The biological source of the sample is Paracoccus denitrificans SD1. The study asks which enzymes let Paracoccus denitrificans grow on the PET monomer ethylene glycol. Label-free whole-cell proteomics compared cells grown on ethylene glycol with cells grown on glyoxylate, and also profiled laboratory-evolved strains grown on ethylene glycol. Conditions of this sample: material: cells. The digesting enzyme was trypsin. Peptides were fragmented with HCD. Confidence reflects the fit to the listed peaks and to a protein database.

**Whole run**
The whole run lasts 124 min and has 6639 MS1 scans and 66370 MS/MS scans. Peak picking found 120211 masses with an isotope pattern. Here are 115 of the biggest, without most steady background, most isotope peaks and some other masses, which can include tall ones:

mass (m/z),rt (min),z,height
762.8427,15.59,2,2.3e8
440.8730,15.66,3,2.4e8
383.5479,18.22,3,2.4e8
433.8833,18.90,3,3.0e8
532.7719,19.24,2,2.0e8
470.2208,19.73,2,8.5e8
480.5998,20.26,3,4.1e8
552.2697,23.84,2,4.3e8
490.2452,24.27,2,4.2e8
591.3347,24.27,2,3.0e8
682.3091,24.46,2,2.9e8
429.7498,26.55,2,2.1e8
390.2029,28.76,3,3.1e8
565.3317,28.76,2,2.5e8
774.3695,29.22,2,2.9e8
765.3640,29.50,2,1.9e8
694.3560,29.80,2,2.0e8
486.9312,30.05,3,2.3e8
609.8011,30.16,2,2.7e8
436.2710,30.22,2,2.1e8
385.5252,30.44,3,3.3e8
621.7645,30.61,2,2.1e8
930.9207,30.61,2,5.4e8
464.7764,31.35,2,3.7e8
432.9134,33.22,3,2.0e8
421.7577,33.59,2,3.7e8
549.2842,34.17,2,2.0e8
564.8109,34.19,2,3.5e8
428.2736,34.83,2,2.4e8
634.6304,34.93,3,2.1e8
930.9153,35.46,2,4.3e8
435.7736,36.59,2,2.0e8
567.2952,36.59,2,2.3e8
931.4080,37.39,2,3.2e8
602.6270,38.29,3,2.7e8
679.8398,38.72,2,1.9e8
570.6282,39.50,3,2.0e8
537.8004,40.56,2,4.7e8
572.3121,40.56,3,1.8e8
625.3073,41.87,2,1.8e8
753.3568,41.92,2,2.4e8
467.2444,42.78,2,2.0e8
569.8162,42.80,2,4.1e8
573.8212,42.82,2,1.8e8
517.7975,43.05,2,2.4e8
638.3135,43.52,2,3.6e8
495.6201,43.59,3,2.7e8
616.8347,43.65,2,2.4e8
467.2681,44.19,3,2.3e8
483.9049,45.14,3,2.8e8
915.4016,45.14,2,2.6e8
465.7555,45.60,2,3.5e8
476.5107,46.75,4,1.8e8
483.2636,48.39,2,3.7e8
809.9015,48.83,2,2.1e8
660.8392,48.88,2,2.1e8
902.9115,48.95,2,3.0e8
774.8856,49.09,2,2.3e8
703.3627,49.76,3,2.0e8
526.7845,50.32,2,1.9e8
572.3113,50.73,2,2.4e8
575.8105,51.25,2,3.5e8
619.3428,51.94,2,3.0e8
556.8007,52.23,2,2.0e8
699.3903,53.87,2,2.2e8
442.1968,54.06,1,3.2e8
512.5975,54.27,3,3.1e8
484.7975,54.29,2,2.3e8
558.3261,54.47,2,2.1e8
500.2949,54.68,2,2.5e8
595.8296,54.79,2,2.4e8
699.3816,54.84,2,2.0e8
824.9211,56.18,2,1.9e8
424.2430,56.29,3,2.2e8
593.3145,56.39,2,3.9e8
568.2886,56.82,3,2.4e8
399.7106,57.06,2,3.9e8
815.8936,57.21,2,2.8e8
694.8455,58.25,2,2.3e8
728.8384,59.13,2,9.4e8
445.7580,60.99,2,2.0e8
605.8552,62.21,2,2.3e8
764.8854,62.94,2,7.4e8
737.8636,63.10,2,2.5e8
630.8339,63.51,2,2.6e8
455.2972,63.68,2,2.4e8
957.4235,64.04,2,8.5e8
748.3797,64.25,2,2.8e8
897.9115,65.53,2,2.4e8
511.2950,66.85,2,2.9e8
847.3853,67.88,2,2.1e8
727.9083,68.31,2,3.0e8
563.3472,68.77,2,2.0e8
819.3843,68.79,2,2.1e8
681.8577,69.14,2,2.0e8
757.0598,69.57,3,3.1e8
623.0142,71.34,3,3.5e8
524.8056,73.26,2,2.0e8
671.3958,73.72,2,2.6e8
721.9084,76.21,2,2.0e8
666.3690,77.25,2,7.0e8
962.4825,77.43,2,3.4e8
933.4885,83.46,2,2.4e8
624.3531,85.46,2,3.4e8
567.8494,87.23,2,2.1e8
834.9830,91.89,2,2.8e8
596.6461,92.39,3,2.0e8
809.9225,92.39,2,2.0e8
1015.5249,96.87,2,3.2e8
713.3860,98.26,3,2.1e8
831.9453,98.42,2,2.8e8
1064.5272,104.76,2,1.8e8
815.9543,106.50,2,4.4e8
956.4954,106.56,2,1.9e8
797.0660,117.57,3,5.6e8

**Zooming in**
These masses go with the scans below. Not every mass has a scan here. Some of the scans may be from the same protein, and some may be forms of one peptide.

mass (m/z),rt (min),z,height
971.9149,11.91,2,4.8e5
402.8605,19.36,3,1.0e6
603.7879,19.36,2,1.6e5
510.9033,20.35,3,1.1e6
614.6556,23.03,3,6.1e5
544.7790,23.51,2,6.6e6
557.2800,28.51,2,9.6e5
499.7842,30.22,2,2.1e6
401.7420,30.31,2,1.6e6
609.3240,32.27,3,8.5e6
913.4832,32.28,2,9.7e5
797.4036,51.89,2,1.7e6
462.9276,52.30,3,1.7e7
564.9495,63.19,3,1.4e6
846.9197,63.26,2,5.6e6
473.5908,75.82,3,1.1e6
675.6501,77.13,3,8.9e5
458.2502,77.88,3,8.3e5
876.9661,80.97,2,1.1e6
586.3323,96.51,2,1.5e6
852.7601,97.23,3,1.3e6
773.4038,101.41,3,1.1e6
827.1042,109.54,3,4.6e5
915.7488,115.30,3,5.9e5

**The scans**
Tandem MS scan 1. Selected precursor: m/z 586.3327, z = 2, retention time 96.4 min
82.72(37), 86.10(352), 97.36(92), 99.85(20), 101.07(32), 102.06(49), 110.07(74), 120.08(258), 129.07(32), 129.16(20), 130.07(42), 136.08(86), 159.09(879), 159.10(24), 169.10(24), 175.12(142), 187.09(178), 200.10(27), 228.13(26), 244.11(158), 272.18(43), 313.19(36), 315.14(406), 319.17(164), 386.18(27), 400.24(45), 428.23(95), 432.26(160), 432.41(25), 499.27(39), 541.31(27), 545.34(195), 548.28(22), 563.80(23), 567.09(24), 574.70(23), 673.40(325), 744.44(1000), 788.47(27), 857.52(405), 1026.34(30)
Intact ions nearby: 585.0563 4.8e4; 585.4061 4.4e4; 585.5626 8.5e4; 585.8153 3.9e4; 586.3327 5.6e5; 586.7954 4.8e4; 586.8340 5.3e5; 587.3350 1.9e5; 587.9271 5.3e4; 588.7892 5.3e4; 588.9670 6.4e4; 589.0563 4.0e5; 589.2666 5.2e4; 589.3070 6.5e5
Peak labels:
ion	m/z
immonium L/I	86.10
a2	101.07
b2	129.07
immonium W	159.09
y1	175.12
internal-AQ	200.10
internal-GW	244.11
internal-LAQ	313.19
b3	315.14
y3	319.17
a4	400.24
b4	428.23
y4	432.26
b5	499.27
y5	545.34
y6	673.40
y7	744.44
y8	857.52
Call: AGWLAQLLGSR
Posterior probability: 0.99
Protein: YcjX family protein (Pden_0639, A1AZQ7)

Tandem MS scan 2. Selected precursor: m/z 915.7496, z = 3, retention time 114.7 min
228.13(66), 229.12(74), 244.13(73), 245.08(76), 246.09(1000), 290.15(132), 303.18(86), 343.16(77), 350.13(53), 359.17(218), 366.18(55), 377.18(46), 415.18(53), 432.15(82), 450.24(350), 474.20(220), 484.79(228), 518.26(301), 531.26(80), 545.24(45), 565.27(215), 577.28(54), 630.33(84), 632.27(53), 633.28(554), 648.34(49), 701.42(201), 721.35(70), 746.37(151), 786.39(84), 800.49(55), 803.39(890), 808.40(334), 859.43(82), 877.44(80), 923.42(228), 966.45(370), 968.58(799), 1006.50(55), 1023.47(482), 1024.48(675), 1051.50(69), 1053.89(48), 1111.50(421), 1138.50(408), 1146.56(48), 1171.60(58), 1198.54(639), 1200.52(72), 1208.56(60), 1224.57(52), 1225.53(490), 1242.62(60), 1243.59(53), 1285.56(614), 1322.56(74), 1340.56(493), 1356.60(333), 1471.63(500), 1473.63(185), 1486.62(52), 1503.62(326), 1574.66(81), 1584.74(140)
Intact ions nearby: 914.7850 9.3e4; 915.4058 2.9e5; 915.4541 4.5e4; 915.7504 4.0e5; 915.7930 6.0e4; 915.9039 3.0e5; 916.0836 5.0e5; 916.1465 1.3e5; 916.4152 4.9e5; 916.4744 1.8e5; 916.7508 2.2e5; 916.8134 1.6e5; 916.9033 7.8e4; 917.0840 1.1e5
Peak labels: no assignments
Call: no confident match
Some peaks fit a peptide that may have been co-isolated: LDEGFLGFATIADADELPAVGVGLIDK [z=3] - b2 229.12, b4 415.18, y7 701.42, y8 800.49, y10 968.58, b10 1051.50

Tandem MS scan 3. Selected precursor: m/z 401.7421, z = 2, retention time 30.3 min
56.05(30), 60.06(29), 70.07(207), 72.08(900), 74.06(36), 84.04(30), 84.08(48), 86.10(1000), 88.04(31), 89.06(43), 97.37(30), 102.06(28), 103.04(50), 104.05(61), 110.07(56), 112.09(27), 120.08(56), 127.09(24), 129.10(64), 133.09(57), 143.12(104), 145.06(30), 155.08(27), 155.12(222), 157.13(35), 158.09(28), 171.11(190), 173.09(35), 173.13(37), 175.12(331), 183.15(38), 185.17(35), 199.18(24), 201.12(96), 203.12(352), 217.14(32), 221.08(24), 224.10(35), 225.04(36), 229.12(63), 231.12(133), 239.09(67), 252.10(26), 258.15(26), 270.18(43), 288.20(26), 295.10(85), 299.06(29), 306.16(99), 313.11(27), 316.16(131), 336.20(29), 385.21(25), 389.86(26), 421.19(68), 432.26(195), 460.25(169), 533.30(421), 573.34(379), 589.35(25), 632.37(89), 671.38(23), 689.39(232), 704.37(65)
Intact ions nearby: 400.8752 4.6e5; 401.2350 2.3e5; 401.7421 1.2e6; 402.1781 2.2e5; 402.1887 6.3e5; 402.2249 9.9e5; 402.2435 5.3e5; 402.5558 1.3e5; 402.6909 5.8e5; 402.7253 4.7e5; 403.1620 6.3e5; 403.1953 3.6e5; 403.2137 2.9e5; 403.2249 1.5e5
Peak labels:
ion	m/z
immonium V	72.08
immonium T	74.06
immonium L/I	86.10
immonium R-17	112.09
a2	143.12
y1-17	158.09
b2	171.11
internal-VT-28	173.13
y1	175.12
internal-VT	201.12
internal-GVT	258.15
b3	270.18
y7-18^2	336.20
y4	432.26
y5	533.30
y6	632.37
y7-18	671.38
y7	689.39
Call: LGVTGLSR
Posterior probability: 0.99
Protein: YcjX family protein (Pden_0639, A1AZQ7)

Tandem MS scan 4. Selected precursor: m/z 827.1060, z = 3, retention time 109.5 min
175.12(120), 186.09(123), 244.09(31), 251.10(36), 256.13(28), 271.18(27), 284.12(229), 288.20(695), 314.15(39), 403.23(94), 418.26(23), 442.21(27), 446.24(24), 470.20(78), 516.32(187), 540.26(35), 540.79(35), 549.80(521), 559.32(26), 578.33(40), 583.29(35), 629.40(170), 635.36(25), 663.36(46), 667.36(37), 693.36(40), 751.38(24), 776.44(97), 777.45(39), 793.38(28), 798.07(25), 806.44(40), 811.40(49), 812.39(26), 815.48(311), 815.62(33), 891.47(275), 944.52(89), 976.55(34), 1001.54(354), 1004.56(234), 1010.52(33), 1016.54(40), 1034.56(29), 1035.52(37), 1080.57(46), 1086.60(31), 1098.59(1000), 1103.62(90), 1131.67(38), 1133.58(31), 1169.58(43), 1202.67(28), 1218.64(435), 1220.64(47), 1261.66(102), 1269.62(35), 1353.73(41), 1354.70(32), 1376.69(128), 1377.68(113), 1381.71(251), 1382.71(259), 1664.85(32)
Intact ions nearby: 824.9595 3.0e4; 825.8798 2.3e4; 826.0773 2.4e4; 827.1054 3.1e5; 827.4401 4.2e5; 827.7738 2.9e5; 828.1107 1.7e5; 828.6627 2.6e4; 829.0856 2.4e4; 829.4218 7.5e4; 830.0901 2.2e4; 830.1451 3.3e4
Peak labels:
ion	m/z
y1	175.12
b2	186.09
y2-17	271.18
internal-PGE	284.12
y2	288.20
b3	314.15
y3	403.23
b8^2	446.24
internal-PGEW	470.20
y4	516.32
y9-18^2	540.79
y9^2	549.80
internal-PGEWL	583.29
y5	629.40
a6	635.36
b6	663.36
b7	776.44
y6	815.48
b8	891.47
y7	944.52
a9	976.55
y8	1001.54
b9	1004.56
b10-17	1086.60
y9	1098.59
b10	1103.62
b11	1218.64
y10	1261.66
y11	1376.69
b12	1381.71
b12 iso1	1382.71
Call: GQQVLHLDIVDYPGEWLLDLR
Posterior probability: 0.99
Protein: YcjX family protein (Pden_0639, A1AZQ7)

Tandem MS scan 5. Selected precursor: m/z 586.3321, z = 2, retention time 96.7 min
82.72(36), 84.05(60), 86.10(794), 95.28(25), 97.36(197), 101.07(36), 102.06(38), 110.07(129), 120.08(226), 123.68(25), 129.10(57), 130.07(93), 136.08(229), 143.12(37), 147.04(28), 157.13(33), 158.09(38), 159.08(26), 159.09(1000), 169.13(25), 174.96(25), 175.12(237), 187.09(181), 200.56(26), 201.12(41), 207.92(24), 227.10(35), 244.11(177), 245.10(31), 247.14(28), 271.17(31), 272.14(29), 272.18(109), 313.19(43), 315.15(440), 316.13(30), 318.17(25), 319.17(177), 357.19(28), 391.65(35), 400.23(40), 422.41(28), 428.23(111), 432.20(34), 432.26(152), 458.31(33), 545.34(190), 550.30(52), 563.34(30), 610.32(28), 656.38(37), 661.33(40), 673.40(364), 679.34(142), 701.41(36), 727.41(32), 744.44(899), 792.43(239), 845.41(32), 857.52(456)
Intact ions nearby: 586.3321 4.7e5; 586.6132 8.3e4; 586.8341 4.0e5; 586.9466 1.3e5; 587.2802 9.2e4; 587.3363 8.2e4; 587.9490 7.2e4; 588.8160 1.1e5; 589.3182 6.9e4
The same precursor as scan 1 and at about the same time. Recurring here: scan 1's b4, y1, y3, y4, y5, y6, y7 and y8.
Peak labels:
ion	m/z
immonium Q-17	84.05
immonium L/I	86.10
a2	101.07
y1-17	158.09
immonium W	159.09
y1	175.12
internal-GW	244.11
internal-LAQ	313.19
b3	315.15
y3	319.17
internal-GWL	357.19
a4	400.23
b4	428.23
y4	432.26
y5	545.34
y6-17	656.38
y6	673.40
y7-17	727.41
y7	744.44
y8	857.52
Call: AGWLAQLLGSR
Posterior probability: 0.99
Protein: YcjX family protein (Pden_0639, A1AZQ7)

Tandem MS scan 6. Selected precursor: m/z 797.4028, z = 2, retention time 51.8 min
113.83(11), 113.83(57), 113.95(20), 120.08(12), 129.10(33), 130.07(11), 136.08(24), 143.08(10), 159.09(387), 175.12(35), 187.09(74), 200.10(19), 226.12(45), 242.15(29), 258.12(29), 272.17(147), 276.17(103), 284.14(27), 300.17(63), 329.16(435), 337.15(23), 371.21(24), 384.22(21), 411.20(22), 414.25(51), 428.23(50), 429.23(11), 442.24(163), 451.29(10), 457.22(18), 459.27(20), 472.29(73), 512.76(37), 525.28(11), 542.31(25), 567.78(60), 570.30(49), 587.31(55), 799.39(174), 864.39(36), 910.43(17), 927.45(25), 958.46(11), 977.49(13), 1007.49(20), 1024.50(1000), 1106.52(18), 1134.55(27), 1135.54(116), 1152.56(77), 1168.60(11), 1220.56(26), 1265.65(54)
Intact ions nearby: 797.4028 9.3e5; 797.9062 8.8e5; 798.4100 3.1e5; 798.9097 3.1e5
Peak labels:
ion	m/z
b2	143.08
immonium W	159.09
y1	175.12
internal-QP	226.12
internal-LQ	242.15
internal-AW	258.12
y2	272.17
internal-WL	300.17
b3	329.16
internal-AWL	371.21
a4	414.25
internal-WLQ	428.23
b4	442.24
y4	472.29
y9^2	512.76
internal-WLQP	525.28
a5	542.31
y10-18^2	567.78
b5	570.30
y5	587.31
y7	799.39
y8-17	910.43
y8	927.45
b9	1007.49
y9	1024.50
y10-18	1134.55
y10-17	1135.54
y10	1152.56
y11	1265.65
Call: AAWLQPQPDDTVPR
Posterior probability: 0.99
Protein: YcjX family protein (Pden_0639, A1AZQ7)

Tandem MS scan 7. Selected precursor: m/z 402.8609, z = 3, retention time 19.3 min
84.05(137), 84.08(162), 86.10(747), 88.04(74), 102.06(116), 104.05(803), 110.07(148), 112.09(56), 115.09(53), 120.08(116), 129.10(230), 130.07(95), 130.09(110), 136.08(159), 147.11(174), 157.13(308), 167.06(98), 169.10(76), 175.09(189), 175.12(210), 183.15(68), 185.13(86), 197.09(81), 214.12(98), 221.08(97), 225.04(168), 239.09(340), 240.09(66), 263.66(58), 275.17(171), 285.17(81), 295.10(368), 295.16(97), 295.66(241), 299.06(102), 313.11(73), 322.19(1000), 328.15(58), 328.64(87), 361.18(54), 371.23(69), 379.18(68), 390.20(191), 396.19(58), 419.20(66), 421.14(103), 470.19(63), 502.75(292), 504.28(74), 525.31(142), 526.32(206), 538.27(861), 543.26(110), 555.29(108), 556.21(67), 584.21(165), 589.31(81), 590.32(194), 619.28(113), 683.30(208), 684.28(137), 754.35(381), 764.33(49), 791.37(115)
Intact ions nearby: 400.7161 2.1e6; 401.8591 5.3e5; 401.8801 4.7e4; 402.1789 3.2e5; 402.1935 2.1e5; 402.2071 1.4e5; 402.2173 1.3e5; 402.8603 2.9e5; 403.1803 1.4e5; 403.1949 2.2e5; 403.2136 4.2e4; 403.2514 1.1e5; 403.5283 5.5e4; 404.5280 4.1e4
Peak labels:
ion	m/z
immonium E-18	84.05
immonium D	88.04
immonium E	102.06
immonium M	104.05
immonium R-17	112.09
immonium F	120.08
a2	175.09
y1	175.12
internal-AGR	285.17
y2	322.19
y7^2	396.19
y3-18	419.20
internal-PGAED	470.19
y9^2	502.75
y10^2	538.27
y5-18	619.28
y7	791.37
Call: MAGRPGAEDFR
Posterior probability: 0.99
Protein: YcjX family protein (Pden_0639, A1AZQ7)

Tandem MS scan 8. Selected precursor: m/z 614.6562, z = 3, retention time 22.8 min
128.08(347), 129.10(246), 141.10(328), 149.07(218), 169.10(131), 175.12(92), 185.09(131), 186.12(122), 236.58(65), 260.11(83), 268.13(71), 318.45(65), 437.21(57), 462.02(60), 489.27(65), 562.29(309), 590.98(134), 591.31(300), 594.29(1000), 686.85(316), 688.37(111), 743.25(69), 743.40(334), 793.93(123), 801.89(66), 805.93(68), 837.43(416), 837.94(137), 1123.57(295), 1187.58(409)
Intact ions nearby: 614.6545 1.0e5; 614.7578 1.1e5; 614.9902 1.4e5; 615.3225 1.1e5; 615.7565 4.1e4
Peak labels:
ion	m/z
a2	141.10
b2	169.10
y1	175.12
internal-PS	185.09
internal-GK	186.12
y4	489.27
y11-64^2	562.29
y17^3	590.98
y11^2	594.29
y13^2	686.85
y6	688.37
y14^2	743.40
y15^2	793.93
y16^2	837.43
y11	1187.58
Call: APSTLGKPPM(ox)SAAQVSQR
Posterior probability: 0.90
Protein: DUF1190 domain-containing protein (Pden_1246, A1B1F7)

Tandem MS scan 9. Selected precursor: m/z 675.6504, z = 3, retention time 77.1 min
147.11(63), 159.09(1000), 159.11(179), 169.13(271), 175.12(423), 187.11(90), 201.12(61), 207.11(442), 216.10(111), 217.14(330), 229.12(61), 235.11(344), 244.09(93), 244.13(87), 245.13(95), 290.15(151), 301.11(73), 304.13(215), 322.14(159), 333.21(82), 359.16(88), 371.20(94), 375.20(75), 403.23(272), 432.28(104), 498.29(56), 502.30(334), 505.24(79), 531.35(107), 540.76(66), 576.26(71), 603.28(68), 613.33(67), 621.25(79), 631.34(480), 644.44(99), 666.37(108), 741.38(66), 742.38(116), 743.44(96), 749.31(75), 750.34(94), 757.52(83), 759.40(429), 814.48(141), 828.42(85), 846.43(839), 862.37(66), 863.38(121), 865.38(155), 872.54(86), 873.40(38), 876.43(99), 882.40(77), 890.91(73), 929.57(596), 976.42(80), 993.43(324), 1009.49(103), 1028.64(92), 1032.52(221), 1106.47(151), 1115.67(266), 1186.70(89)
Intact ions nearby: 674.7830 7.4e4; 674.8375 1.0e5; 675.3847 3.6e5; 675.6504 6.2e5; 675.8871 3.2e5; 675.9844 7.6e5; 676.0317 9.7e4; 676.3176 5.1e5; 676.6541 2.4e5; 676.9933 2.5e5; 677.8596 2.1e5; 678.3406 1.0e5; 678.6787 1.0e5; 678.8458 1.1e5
Peak labels:
ion	m/z
immonium W	159.09
y1	175.12
internal-EV-28	201.12
internal-SQ	216.10
a2	217.14
internal-EV	229.12
internal-DQ	244.09
internal-DK	244.13
b2	245.13
y2	290.15
internal-DKD	359.16
y6-18^2	371.20
y3	403.23
y4	502.30
b5	603.28
y5-18	613.33
y5	631.34
y6-18	741.38
y6-17	742.38
b6	750.34
y6	759.40
y7-18	828.42
y7	846.43
b7	865.38
y14-17^2	882.40
y14^2	890.91
b8	993.43
y8	1032.52
Call: LMDKDFDQWSQEVLDR
Posterior probability: 0.99
Protein: YcjX family protein (Pden_0639, A1AZQ7)
Apparently also in the isolation window: YASVGDIIVVSVK [z=2] - y1 147.11, b2 235.11, b3 322.14, y3 333.21, y4 432.28, y5 531.35, y6 644.44, y7 757.52, y8 872.54, y9 929.57, y10 1028.64, y11 1115.67, y12 1186.70

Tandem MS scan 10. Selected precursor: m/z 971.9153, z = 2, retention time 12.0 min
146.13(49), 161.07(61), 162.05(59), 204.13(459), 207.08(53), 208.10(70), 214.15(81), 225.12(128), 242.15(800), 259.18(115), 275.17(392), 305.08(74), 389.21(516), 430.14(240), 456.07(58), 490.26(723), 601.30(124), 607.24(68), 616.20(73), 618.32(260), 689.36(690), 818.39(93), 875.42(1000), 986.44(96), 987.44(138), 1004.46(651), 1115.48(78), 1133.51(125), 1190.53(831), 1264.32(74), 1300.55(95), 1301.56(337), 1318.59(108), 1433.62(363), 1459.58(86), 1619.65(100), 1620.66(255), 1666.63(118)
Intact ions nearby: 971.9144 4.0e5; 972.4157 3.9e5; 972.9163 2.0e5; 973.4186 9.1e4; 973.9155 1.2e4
Peak labels: no assignments
Call: unknown

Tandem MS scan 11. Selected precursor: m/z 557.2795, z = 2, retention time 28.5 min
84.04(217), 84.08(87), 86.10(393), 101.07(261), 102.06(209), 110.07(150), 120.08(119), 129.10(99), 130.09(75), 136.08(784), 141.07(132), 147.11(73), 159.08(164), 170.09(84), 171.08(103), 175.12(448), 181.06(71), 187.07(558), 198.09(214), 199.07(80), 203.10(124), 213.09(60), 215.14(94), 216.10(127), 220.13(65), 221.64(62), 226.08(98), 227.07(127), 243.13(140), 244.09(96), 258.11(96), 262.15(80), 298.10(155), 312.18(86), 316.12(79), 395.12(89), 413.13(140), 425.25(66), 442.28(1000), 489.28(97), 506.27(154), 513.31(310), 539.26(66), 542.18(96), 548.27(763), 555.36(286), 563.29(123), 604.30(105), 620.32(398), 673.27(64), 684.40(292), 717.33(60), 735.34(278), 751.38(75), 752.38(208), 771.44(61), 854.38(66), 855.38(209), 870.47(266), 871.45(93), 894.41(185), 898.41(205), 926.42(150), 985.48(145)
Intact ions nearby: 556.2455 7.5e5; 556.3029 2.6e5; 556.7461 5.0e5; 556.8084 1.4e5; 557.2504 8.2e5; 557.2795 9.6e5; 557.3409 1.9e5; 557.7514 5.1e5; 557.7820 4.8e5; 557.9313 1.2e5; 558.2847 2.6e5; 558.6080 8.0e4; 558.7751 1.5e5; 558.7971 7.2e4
Peak labels:
ion	m/z
immonium E-18	84.04
immonium L/I	86.10
a1	101.07
immonium E	102.06
y1	175.12
a2	216.10
b2-18	226.08
b2-17	227.07
b2	244.09
internal-GEE-18	298.10
internal-GEE	316.12
b4-17	413.13
y4-17	425.25
y4	442.28
b5-17	542.18
precursor-18^2	548.27
y5	555.36
y6	684.40
y8	870.47
Call: QDGEELPAVR
Posterior probability: 0.99
Protein: YcjX family protein (Pden_0639, A1AZQ7)
Apparently also in the isolation window: QSYDGGPFSR [z=2] - y2 262.15, y4 506.27, y5 563.29, y6 620.32, y7 735.34, y8 898.41

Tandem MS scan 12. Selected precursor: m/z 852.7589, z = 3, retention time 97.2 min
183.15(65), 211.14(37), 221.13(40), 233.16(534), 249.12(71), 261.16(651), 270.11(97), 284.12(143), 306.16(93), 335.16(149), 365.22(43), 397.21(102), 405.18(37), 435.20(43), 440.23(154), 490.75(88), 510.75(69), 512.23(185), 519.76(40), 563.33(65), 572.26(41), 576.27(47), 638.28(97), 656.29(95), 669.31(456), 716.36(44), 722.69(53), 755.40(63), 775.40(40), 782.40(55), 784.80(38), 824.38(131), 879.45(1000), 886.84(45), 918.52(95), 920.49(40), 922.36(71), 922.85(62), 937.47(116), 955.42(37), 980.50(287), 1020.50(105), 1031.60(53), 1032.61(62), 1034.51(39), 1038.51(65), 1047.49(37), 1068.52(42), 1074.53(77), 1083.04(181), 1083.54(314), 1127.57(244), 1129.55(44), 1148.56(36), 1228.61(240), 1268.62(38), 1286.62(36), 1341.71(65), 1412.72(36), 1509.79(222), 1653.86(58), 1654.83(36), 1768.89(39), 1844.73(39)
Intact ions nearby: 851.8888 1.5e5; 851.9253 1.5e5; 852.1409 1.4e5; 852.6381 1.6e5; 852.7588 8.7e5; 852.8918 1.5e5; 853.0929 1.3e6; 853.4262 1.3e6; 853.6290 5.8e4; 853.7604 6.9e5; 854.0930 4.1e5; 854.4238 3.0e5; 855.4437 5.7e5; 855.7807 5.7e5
Peak labels:
ion	m/z
internal-PL-28	183.15
internal-PL	211.14
internal-TF-28	221.13
a2	233.16
internal-TF	249.12
b2	261.16
internal-PGE	284.12
y2	306.16
y5^2	335.16
internal-PGEL	397.21
y3	435.20
y7^2	440.23
y8^2	490.75
internal-PGELD	512.23
y4	572.26
y5	669.31
y13^2	755.40
y6	782.40
y7	879.45
y8	980.50
y19^2	1034.51
b10	1047.49
y20-17^2	1074.53
y20^2	1083.04
y20^2 iso1	1083.54
y9	1127.57
y21^2	1148.56
y10	1228.61
y11	1341.71
y13	1509.79
Call: FLMPGELDGSPALTFTPLPHEMR
Posterior probability: 0.99
Protein: YcjX family protein (Pden_0639, A1AZQ7)

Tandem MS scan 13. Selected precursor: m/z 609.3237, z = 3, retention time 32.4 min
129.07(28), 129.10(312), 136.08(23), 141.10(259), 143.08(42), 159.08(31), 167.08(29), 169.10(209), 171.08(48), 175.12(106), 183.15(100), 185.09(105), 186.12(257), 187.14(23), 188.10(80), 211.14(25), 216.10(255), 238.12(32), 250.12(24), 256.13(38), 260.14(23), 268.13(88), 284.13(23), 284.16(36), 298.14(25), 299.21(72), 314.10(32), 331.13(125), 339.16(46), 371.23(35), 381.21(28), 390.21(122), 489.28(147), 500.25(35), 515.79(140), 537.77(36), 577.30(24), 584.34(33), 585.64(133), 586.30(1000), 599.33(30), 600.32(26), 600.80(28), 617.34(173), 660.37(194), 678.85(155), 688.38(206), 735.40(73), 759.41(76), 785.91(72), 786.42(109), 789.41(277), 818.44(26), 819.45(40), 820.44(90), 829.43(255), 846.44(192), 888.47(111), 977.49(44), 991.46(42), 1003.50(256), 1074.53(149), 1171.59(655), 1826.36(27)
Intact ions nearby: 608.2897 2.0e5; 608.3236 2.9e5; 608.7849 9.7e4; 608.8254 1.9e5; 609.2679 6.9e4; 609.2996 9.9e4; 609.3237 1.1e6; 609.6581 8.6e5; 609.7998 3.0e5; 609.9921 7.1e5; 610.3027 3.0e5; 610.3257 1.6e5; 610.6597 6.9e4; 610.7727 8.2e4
Against scan 8, the neutral mass is about 16.00 Da lighter. Shared peaks include scan 8's b2, y1, y4 and y6. Shifted by that mass, divided by the ion's charge: that scan's y11 to 1171.59, y11^2 to 586.30, y13^2 to 678.85, y14^2 to 735.40, y15^2 to 785.91.
Peak labels:
ion	m/z
a2	141.10
internal-AA	143.08
internal-SA	159.08
internal-PS-18	167.08
b2	169.10
y1	175.12
internal-PS	185.09
internal-GK	186.12
internal-SQ-28	188.10
internal-SQ	216.10
b3-18	238.12
b3	256.13
internal-LGK	299.21
b4-18	339.16
y3	390.21
y4	489.28
y10^2	537.77
y11-18^2	577.30
y17^3	585.64
y11^2	586.30
y5-18	599.33
y5-17	600.32
y5	617.34
y13^2	678.85
y6	688.38
y14^2	735.40
y7	759.41
y15^2	785.91
y15^2 iso1	786.42
y16-18^2	820.44
y16^2	829.43
y8	846.44
y9	977.49
y10	1074.53
y11	1171.59
Call: APSTLGKPPMSAAQVSQR
Posterior probability: 0.99
Protein: DUF1190 domain-containing protein (Pden_1246, A1B1F7)

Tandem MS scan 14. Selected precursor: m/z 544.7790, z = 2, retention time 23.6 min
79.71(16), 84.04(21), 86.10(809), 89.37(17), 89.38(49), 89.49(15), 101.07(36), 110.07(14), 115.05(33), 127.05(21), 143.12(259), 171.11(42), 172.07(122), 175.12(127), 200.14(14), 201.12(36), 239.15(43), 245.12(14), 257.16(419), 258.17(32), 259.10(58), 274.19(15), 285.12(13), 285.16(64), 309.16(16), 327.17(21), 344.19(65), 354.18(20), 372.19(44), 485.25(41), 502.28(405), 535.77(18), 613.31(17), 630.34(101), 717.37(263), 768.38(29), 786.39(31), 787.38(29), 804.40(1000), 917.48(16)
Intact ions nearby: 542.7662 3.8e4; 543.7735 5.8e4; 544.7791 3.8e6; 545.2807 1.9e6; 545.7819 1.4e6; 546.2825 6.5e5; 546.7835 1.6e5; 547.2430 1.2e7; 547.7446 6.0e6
Peak labels:
ion	m/z
immonium Q-17	84.04
immonium L/I	86.10
immonium Q	101.07
b2	115.05
internal-GI-28	143.12
internal-GI	171.11
b3	172.07
y1	175.12
internal-IS	201.12
y2-17	257.16
y2	274.19
b4	285.16
a5	344.19
b5-18	354.18
b5	372.19
y4-17	485.25
y4	502.28
precursor-18^2	535.77
y5-17	613.31
y5	630.34
y6	717.37
y7-18	786.39
y7	804.40
y8	917.48
Call: GGGISSQPMVR
Posterior probability: 0.99
Protein: DUF1190 domain-containing protein (Pden_1246, A1B1F7)

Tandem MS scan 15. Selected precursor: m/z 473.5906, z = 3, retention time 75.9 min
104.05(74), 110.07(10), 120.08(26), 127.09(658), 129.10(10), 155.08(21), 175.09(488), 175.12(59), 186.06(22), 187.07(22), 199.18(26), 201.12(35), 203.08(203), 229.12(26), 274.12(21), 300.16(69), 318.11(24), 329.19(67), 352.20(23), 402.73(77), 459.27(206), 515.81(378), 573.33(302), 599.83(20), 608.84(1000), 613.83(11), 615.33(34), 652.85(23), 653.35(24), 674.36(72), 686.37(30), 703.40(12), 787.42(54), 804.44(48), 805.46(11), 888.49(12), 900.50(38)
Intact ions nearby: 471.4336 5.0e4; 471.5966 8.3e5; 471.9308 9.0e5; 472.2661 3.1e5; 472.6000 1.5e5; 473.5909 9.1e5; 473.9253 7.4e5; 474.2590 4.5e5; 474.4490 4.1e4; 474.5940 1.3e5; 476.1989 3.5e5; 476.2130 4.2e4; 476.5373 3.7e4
Peak labels:
ion	m/z
immonium M	104.05
immonium F	120.08
internal-PG-28	127.09
internal-PG	155.08
a2	175.09
y1	175.12
internal-AD	187.07
internal-DI-28	201.12
b2	203.08
internal-DI	229.12
b3	274.12
internal-ADI	300.16
internal-MAD	318.11
y3	329.19
y6^2	352.20
y7^2	402.73
y8^2	459.27
y9^2	515.81
y10^2	573.33
y11-18^2	599.83
y11^2	608.84
y5-17	615.33
y12^2	674.36
y6-17	686.37
y6	703.40
y7-17	787.42
y7	804.44
y8-17	900.50
Call: AMADILTAFRPGR
Posterior probability: 0.99
Protein: YcjX family protein (Pden_0639, A1AZQ7)

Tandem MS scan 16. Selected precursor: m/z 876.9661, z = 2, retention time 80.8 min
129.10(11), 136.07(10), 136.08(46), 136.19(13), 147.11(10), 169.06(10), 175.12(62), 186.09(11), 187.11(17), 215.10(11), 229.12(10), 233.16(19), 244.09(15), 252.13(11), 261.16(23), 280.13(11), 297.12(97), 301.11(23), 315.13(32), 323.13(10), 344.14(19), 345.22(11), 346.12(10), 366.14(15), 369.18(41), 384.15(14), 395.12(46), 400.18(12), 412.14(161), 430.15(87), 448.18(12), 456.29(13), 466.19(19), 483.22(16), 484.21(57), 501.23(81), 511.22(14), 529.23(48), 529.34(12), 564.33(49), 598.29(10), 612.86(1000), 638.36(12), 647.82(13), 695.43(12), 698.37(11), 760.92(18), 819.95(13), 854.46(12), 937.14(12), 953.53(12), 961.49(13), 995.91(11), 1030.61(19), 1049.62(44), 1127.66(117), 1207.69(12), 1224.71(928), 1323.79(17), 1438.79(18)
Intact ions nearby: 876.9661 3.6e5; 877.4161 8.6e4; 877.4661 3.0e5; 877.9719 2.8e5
Peak labels:
ion	m/z
b2-18	169.06
y1	175.12
internal-GQ	186.09
internal-DV-28	187.11
internal-DV	215.10
internal-QD	244.09
internal-PPG	252.13
b3-18	297.12
internal-GQD	301.11
b3	315.13
y3	345.22
internal-GQDV	400.18
b4-18	412.14
b4	430.15
a5	501.23
b5-18	511.22
b5	529.23
y5	529.34
y11^2	564.33
y12^2	612.86
y10	1030.61
y11	1127.66
y12-17	1207.69
y12	1224.71
y14	1438.79
Call: EGQDVPPGPYALALAVR
Posterior probability: 0.99
Protein: UPF0262 protein Pden_1958 (Pden_1958, A1B3F6)

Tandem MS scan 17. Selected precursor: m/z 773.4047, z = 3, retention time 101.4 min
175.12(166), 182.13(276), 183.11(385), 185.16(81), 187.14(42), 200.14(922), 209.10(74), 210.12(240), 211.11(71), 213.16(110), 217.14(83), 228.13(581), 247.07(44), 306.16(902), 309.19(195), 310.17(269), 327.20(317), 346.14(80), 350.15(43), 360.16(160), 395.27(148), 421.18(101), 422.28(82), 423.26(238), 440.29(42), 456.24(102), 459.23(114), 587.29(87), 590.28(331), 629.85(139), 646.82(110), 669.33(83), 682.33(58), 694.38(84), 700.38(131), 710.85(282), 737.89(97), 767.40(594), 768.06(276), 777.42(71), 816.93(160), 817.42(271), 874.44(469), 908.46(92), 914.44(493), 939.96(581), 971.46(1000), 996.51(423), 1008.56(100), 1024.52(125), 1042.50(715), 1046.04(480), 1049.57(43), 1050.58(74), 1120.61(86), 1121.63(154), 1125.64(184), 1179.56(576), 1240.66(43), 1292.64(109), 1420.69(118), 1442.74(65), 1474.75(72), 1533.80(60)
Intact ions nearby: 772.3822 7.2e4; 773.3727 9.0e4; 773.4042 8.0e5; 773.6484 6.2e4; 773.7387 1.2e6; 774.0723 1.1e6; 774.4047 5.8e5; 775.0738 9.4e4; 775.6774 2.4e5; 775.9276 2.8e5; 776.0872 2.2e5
Peak labels:
ion	m/z
y1	175.12
internal-VL-28	185.16
a2	200.14
internal-HA	209.10
b2-18	210.12
b2-17	211.11
internal-VL	213.16
b2	228.13
internal-MD	247.07
y2	306.16
b3-18	309.19
b3-17	310.17
b3	327.20
internal-MDV	346.14
internal-LMD	360.16
y3	421.18
b4-18	422.28
b4-17	423.26
b4	440.29
internal-VLMD	459.23
y11^2	590.28
b12-18^2	629.85
y12^2	646.82
b6-17	669.33
b14-17^2	694.38
y14^2	710.85
y15^2	767.40
y16^2	816.93
y17^2	874.44
y8	914.44
y18^2	939.96
y9	971.46
y19^2	996.51
b10-18	1008.56
y10	1042.50
y20^2	1046.04
b11-18	1121.63
y11	1179.56
y12	1292.64
y14	1420.69
Call: QVVLMDVLGAIHAGPPAVEDMR
Posterior probability: 0.99
Protein: YcjX family protein (Pden_0639, A1AZQ7)

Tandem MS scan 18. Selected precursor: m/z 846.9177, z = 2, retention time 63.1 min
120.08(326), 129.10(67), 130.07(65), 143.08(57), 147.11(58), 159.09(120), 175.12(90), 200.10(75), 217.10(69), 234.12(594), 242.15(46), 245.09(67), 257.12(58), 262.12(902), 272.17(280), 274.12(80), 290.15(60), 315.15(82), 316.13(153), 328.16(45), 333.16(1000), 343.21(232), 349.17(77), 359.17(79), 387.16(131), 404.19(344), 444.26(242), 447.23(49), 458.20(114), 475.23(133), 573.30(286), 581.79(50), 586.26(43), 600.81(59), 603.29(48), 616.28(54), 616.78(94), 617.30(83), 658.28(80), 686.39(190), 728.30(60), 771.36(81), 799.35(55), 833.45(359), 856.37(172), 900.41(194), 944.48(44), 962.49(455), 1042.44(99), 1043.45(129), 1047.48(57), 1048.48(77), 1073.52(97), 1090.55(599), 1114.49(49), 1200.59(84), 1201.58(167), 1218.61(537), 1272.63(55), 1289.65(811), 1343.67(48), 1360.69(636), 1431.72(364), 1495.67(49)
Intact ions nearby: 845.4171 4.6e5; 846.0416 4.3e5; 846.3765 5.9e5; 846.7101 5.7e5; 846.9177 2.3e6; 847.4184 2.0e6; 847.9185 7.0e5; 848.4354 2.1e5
Peak labels:
ion	m/z
immonium F	120.08
internal-AA	143.08
y1	175.12
internal-AQ	200.10
a2	234.12
b2-17	245.09
internal-QQ	257.12
b2	262.12
y2	272.17
internal-FAA	290.15
b3-18	315.15
b3-17	316.13
internal-AQQ	328.16
b3	333.16
y3	343.21
b4-17	387.16
b4	404.19
y4	444.26
a5	447.23
b5-17	458.20
b5	475.23
y5	573.30
b6-17	586.26
y10-18^2	600.81
b6	603.29
y6	686.39
y7	833.45
y8-18	944.48
y8	962.49
y9-17	1073.52
y9	1090.55
y10-18	1200.59
y10-17	1201.58
y10	1218.61
y11-17	1272.63
y11	1289.65
y12-17	1343.67
y12	1360.69
y13	1431.72
Call: NFAAAQQEFLETAPR
Posterior probability: 0.99
Protein: DUF1190 domain-containing protein (Pden_1246, A1B1F7)

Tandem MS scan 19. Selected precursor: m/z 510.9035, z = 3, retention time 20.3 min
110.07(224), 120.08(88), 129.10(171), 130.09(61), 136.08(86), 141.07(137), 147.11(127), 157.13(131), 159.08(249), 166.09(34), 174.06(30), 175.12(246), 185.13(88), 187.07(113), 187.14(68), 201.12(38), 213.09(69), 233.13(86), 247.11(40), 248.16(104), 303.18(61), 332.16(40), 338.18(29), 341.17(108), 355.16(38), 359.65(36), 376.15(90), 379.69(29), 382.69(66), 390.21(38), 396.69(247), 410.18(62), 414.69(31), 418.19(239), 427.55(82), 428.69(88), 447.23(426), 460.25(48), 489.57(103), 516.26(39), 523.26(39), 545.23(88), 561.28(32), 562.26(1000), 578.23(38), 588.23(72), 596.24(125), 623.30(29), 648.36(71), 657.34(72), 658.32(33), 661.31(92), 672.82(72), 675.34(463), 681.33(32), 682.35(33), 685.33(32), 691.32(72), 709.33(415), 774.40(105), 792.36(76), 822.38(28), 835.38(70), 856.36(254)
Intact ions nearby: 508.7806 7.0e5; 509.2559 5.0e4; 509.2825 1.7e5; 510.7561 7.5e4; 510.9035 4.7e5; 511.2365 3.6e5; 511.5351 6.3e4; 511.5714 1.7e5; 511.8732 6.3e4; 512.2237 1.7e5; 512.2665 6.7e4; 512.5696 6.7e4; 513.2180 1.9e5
Peak labels: no assignments
Call: not identified

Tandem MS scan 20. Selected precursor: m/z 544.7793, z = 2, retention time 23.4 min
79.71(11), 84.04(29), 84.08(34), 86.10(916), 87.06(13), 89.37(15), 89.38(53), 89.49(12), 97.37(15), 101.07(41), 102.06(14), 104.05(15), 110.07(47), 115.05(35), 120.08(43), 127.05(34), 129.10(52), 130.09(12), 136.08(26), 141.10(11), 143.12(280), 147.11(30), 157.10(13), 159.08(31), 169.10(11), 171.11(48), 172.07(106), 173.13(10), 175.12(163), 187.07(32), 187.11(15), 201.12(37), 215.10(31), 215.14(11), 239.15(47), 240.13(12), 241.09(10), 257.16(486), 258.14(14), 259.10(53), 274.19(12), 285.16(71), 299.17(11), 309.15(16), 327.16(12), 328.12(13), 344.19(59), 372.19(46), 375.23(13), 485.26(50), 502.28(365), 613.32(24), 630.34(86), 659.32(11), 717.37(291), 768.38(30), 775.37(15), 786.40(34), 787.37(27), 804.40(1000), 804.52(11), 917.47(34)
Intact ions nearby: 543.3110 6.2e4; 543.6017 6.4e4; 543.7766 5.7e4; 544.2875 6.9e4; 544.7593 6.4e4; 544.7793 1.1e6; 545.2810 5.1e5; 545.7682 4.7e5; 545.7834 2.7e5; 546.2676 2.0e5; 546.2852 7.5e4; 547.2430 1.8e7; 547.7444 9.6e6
The same precursor as scan 14 and at about the same time. Recurring here: that scan's b4, b5, y1, y2, y4, y5, y6 and y7.
Peak labels:
ion	m/z
immonium Q-17	84.04
immonium L/I	86.10
a2	87.06
immonium Q	101.07
immonium M	104.05
b2	115.05
internal-GI-28	143.12
internal-GI	171.11
b3	172.07
internal-IS-28	173.13
y1	175.12
internal-IS	201.12
y2-17	257.16
y2	274.19
b4	285.16
a5	344.19
b5	372.19
y4-17	485.26
y4	502.28
y5-17	613.32
y5	630.34
y6	717.37
y7-18	786.40
y7-17	787.37
y7	804.40
Call: GGGISSQPMVR
Posterior probability: 0.99
Protein: DUF1190 domain-containing protein (Pden_1246, A1B1F7)

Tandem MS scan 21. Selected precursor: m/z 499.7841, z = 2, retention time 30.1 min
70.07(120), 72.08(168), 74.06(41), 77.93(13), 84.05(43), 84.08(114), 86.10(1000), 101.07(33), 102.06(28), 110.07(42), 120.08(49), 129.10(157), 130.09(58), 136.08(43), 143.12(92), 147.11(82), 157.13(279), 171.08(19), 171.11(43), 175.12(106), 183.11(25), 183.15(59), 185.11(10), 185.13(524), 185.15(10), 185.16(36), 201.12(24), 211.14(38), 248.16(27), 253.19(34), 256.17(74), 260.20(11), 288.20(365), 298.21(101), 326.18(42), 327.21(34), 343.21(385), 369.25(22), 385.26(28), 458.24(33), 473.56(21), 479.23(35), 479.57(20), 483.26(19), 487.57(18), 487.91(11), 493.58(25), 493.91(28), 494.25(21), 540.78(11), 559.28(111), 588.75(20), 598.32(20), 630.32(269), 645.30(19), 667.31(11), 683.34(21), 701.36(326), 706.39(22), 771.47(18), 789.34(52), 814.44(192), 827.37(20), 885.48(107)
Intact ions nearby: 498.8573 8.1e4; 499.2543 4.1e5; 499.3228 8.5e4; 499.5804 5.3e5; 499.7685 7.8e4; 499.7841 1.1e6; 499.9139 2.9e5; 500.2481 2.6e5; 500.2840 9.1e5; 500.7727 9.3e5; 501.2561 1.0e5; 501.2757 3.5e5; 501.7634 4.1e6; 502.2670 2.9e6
Peak labels:
ion	m/z
immonium P	70.07
immonium T	74.06
immonium L/I	86.10
a2	157.13
y1	175.12
b2	185.13
internal-ALA	256.17
b3	298.21
y3-17	326.18
y3	343.21
b4	369.25
y4	458.24
y5	559.28
y6	630.32
y7-18	683.34
y7	701.36
y8	814.44
y9	885.48
Call: IALAATDPAR
Posterior probability: 0.99
Protein: YcjX family protein (Pden_0639, A1AZQ7)

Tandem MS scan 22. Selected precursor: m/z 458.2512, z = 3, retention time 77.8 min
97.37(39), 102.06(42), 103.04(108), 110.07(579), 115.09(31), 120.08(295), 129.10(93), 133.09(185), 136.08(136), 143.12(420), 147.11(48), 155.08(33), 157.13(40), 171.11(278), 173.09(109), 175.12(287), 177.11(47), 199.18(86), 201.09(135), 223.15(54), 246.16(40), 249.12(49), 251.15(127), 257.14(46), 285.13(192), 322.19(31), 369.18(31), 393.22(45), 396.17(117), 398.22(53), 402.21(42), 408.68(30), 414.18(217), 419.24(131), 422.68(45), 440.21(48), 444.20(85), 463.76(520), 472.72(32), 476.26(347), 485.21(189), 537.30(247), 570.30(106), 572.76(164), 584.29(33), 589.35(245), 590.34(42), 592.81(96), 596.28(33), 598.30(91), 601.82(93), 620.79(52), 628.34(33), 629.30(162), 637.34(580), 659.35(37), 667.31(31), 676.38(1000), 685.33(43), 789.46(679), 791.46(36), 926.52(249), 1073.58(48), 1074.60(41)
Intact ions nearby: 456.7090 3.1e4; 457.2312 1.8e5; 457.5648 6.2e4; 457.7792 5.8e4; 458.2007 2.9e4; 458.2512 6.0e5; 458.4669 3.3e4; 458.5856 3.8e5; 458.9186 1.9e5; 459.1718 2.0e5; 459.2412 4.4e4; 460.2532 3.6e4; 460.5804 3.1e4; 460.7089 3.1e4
Peak labels:
ion	m/z
immonium E	102.06
immonium H	110.07
immonium F	120.08
a2	143.12
internal-GP	155.08
b2	171.11
internal-AE-28	173.09
y1	175.12
internal-AE	201.09
internal-HL-28	223.15
internal-HL	251.15
internal-FH-28	257.14
internal-FH	285.13
y2	322.19
internal-EFH-18	396.17
internal-FHL	398.22
y3-17	402.21
internal-EFH	414.18
y3	419.24
y8^2	463.76
y4	476.26
internal-AEFH	485.21
y9^2	537.30
b5	584.29
y5	589.35
y10-18^2	592.81
y10^2	601.82
y11-18^2	628.34
y11^2	637.34
y6-17	659.35
y6	676.38
y7	789.46
y8	926.52
y9	1073.58
Call: VAEFHLSLGPFR
Posterior probability: 0.99
Protein: UPF0262 protein Pden_1958 (Pden_1958, A1B3F6)

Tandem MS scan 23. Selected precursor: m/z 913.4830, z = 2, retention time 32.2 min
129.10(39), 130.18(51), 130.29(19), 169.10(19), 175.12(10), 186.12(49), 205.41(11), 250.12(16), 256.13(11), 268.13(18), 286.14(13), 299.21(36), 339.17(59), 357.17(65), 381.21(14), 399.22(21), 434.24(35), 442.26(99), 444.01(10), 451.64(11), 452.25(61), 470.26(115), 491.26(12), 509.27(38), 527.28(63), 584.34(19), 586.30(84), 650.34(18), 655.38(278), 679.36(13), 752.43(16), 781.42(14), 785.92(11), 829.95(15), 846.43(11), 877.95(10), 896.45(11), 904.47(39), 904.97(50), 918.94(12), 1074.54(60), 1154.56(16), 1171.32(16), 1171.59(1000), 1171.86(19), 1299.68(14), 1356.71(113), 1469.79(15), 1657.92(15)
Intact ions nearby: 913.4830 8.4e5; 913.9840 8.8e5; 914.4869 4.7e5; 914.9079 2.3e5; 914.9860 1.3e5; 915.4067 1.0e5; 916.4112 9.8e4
Same neutral mass as scan 13, at another charge and at about the same time. Shared peaks include that scan's b2, b3, y1, y10, y11, y11^2 and y15^2.
Peak labels:
ion	m/z
b2	169.10
y1	175.12
internal-GK	186.12
b3	256.13
internal-PST-18	268.13
internal-PST	286.14
internal-LGK	299.21
b4-18	339.17
b4	357.17
internal-PSTL	399.22
a5	442.26
b5-18	452.25
b5	470.26
b6-18	509.27
b6	527.28
internal-PSTLGK	584.34
y11^2	586.30
y12^2	650.34
b7	655.38
b8	752.43
y15^2	785.92
y17^2	877.95
precursor-18^2	904.47
precursor-17^2	904.97
y10	1074.54
y11-17	1154.56
y11	1171.59
y12	1299.68
y13	1356.71
y14	1469.79
Call: APSTLGKPPMSAAQVSQR
Posterior probability: 0.99
Protein: DUF1190 domain-containing protein (Pden_1246, A1B1F7)

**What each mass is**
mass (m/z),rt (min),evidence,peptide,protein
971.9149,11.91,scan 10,no label,-
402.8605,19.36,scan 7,MAGRPGAEDFR,YcjX family protein (A1AZQ7)
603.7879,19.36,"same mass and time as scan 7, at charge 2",MAGRPGAEDFR,YcjX family protein (A1AZQ7)
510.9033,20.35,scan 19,no label,-
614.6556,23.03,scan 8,APSTLGKPPM(ox)SAAQVSQR,DUF1190 domain-containing protein (A1B1F7)
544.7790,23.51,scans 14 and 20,GGGISSQPMVR,DUF1190 domain-containing protein (A1B1F7)
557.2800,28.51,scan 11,QDGEELPAVR,YcjX family protein (A1AZQ7)
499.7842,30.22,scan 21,IALAATDPAR,YcjX family protein (A1AZQ7)
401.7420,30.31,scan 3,LGVTGLSR,YcjX family protein (A1AZQ7)
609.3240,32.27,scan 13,APSTLGKPPMSAAQVSQR,DUF1190 domain-containing protein (A1B1F7)
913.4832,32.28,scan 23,APSTLGKPPMSAAQVSQR,DUF1190 domain-containing protein (A1B1F7)
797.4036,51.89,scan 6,AAWLQPQPDDTVPR,YcjX family protein (A1AZQ7)
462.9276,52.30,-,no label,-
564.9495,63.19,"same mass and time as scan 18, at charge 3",NFAAAQQEFLETAPR,DUF1190 domain-containing protein (A1B1F7)
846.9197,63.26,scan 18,NFAAAQQEFLETAPR,DUF1190 domain-containing protein (A1B1F7)
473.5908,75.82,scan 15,AMADILTAFRPGR,YcjX family protein (A1AZQ7)
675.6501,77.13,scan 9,LMDKDFDQWSQEVLDR,YcjX family protein (A1AZQ7)
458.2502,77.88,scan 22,VAEFHLSLGPFR,Pden_1958
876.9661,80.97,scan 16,EGQDVPPGPYALALAVR,Pden_1958
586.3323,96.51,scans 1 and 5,AGWLAQLLGSR,YcjX family protein (A1AZQ7)
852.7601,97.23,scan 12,FLMPGELDGSPALTFTPLPHEMR,YcjX family protein (A1AZQ7)
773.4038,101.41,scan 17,QVVLMDVLGAIHAGPPAVEDMR,YcjX family protein (A1AZQ7)
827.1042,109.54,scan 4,GQQVLHLDIVDYPGEWLLDLR,YcjX family protein (A1AZQ7)
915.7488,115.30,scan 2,no label,-

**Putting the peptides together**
- Scans 1, 3, 4, 5, 6, 7, 9, 11, 12, 15, 17 and 21: 11 peptides of YcjX family protein (Pden_0639, A1AZQ7). These scans cover residues 20-27, 60-73, 117-174, 207-229, 263-284, 286-309 and 372-381 of its 455 residues.
- Scans 8, 13, 14, 18, 20 and 23: 3 peptides of DUF1190 domain-containing protein (Pden_1246, A1B1F7). These scans cover residues 63-77, 128-138 and 170-187 of its 206 residues.
- Scans 16 and 22: 2 peptides of UPF0262 protein Pden_1958 (Pden_1958, A1B3F6). These scans cover residues 48-64 and 80-91 of its 162 residues.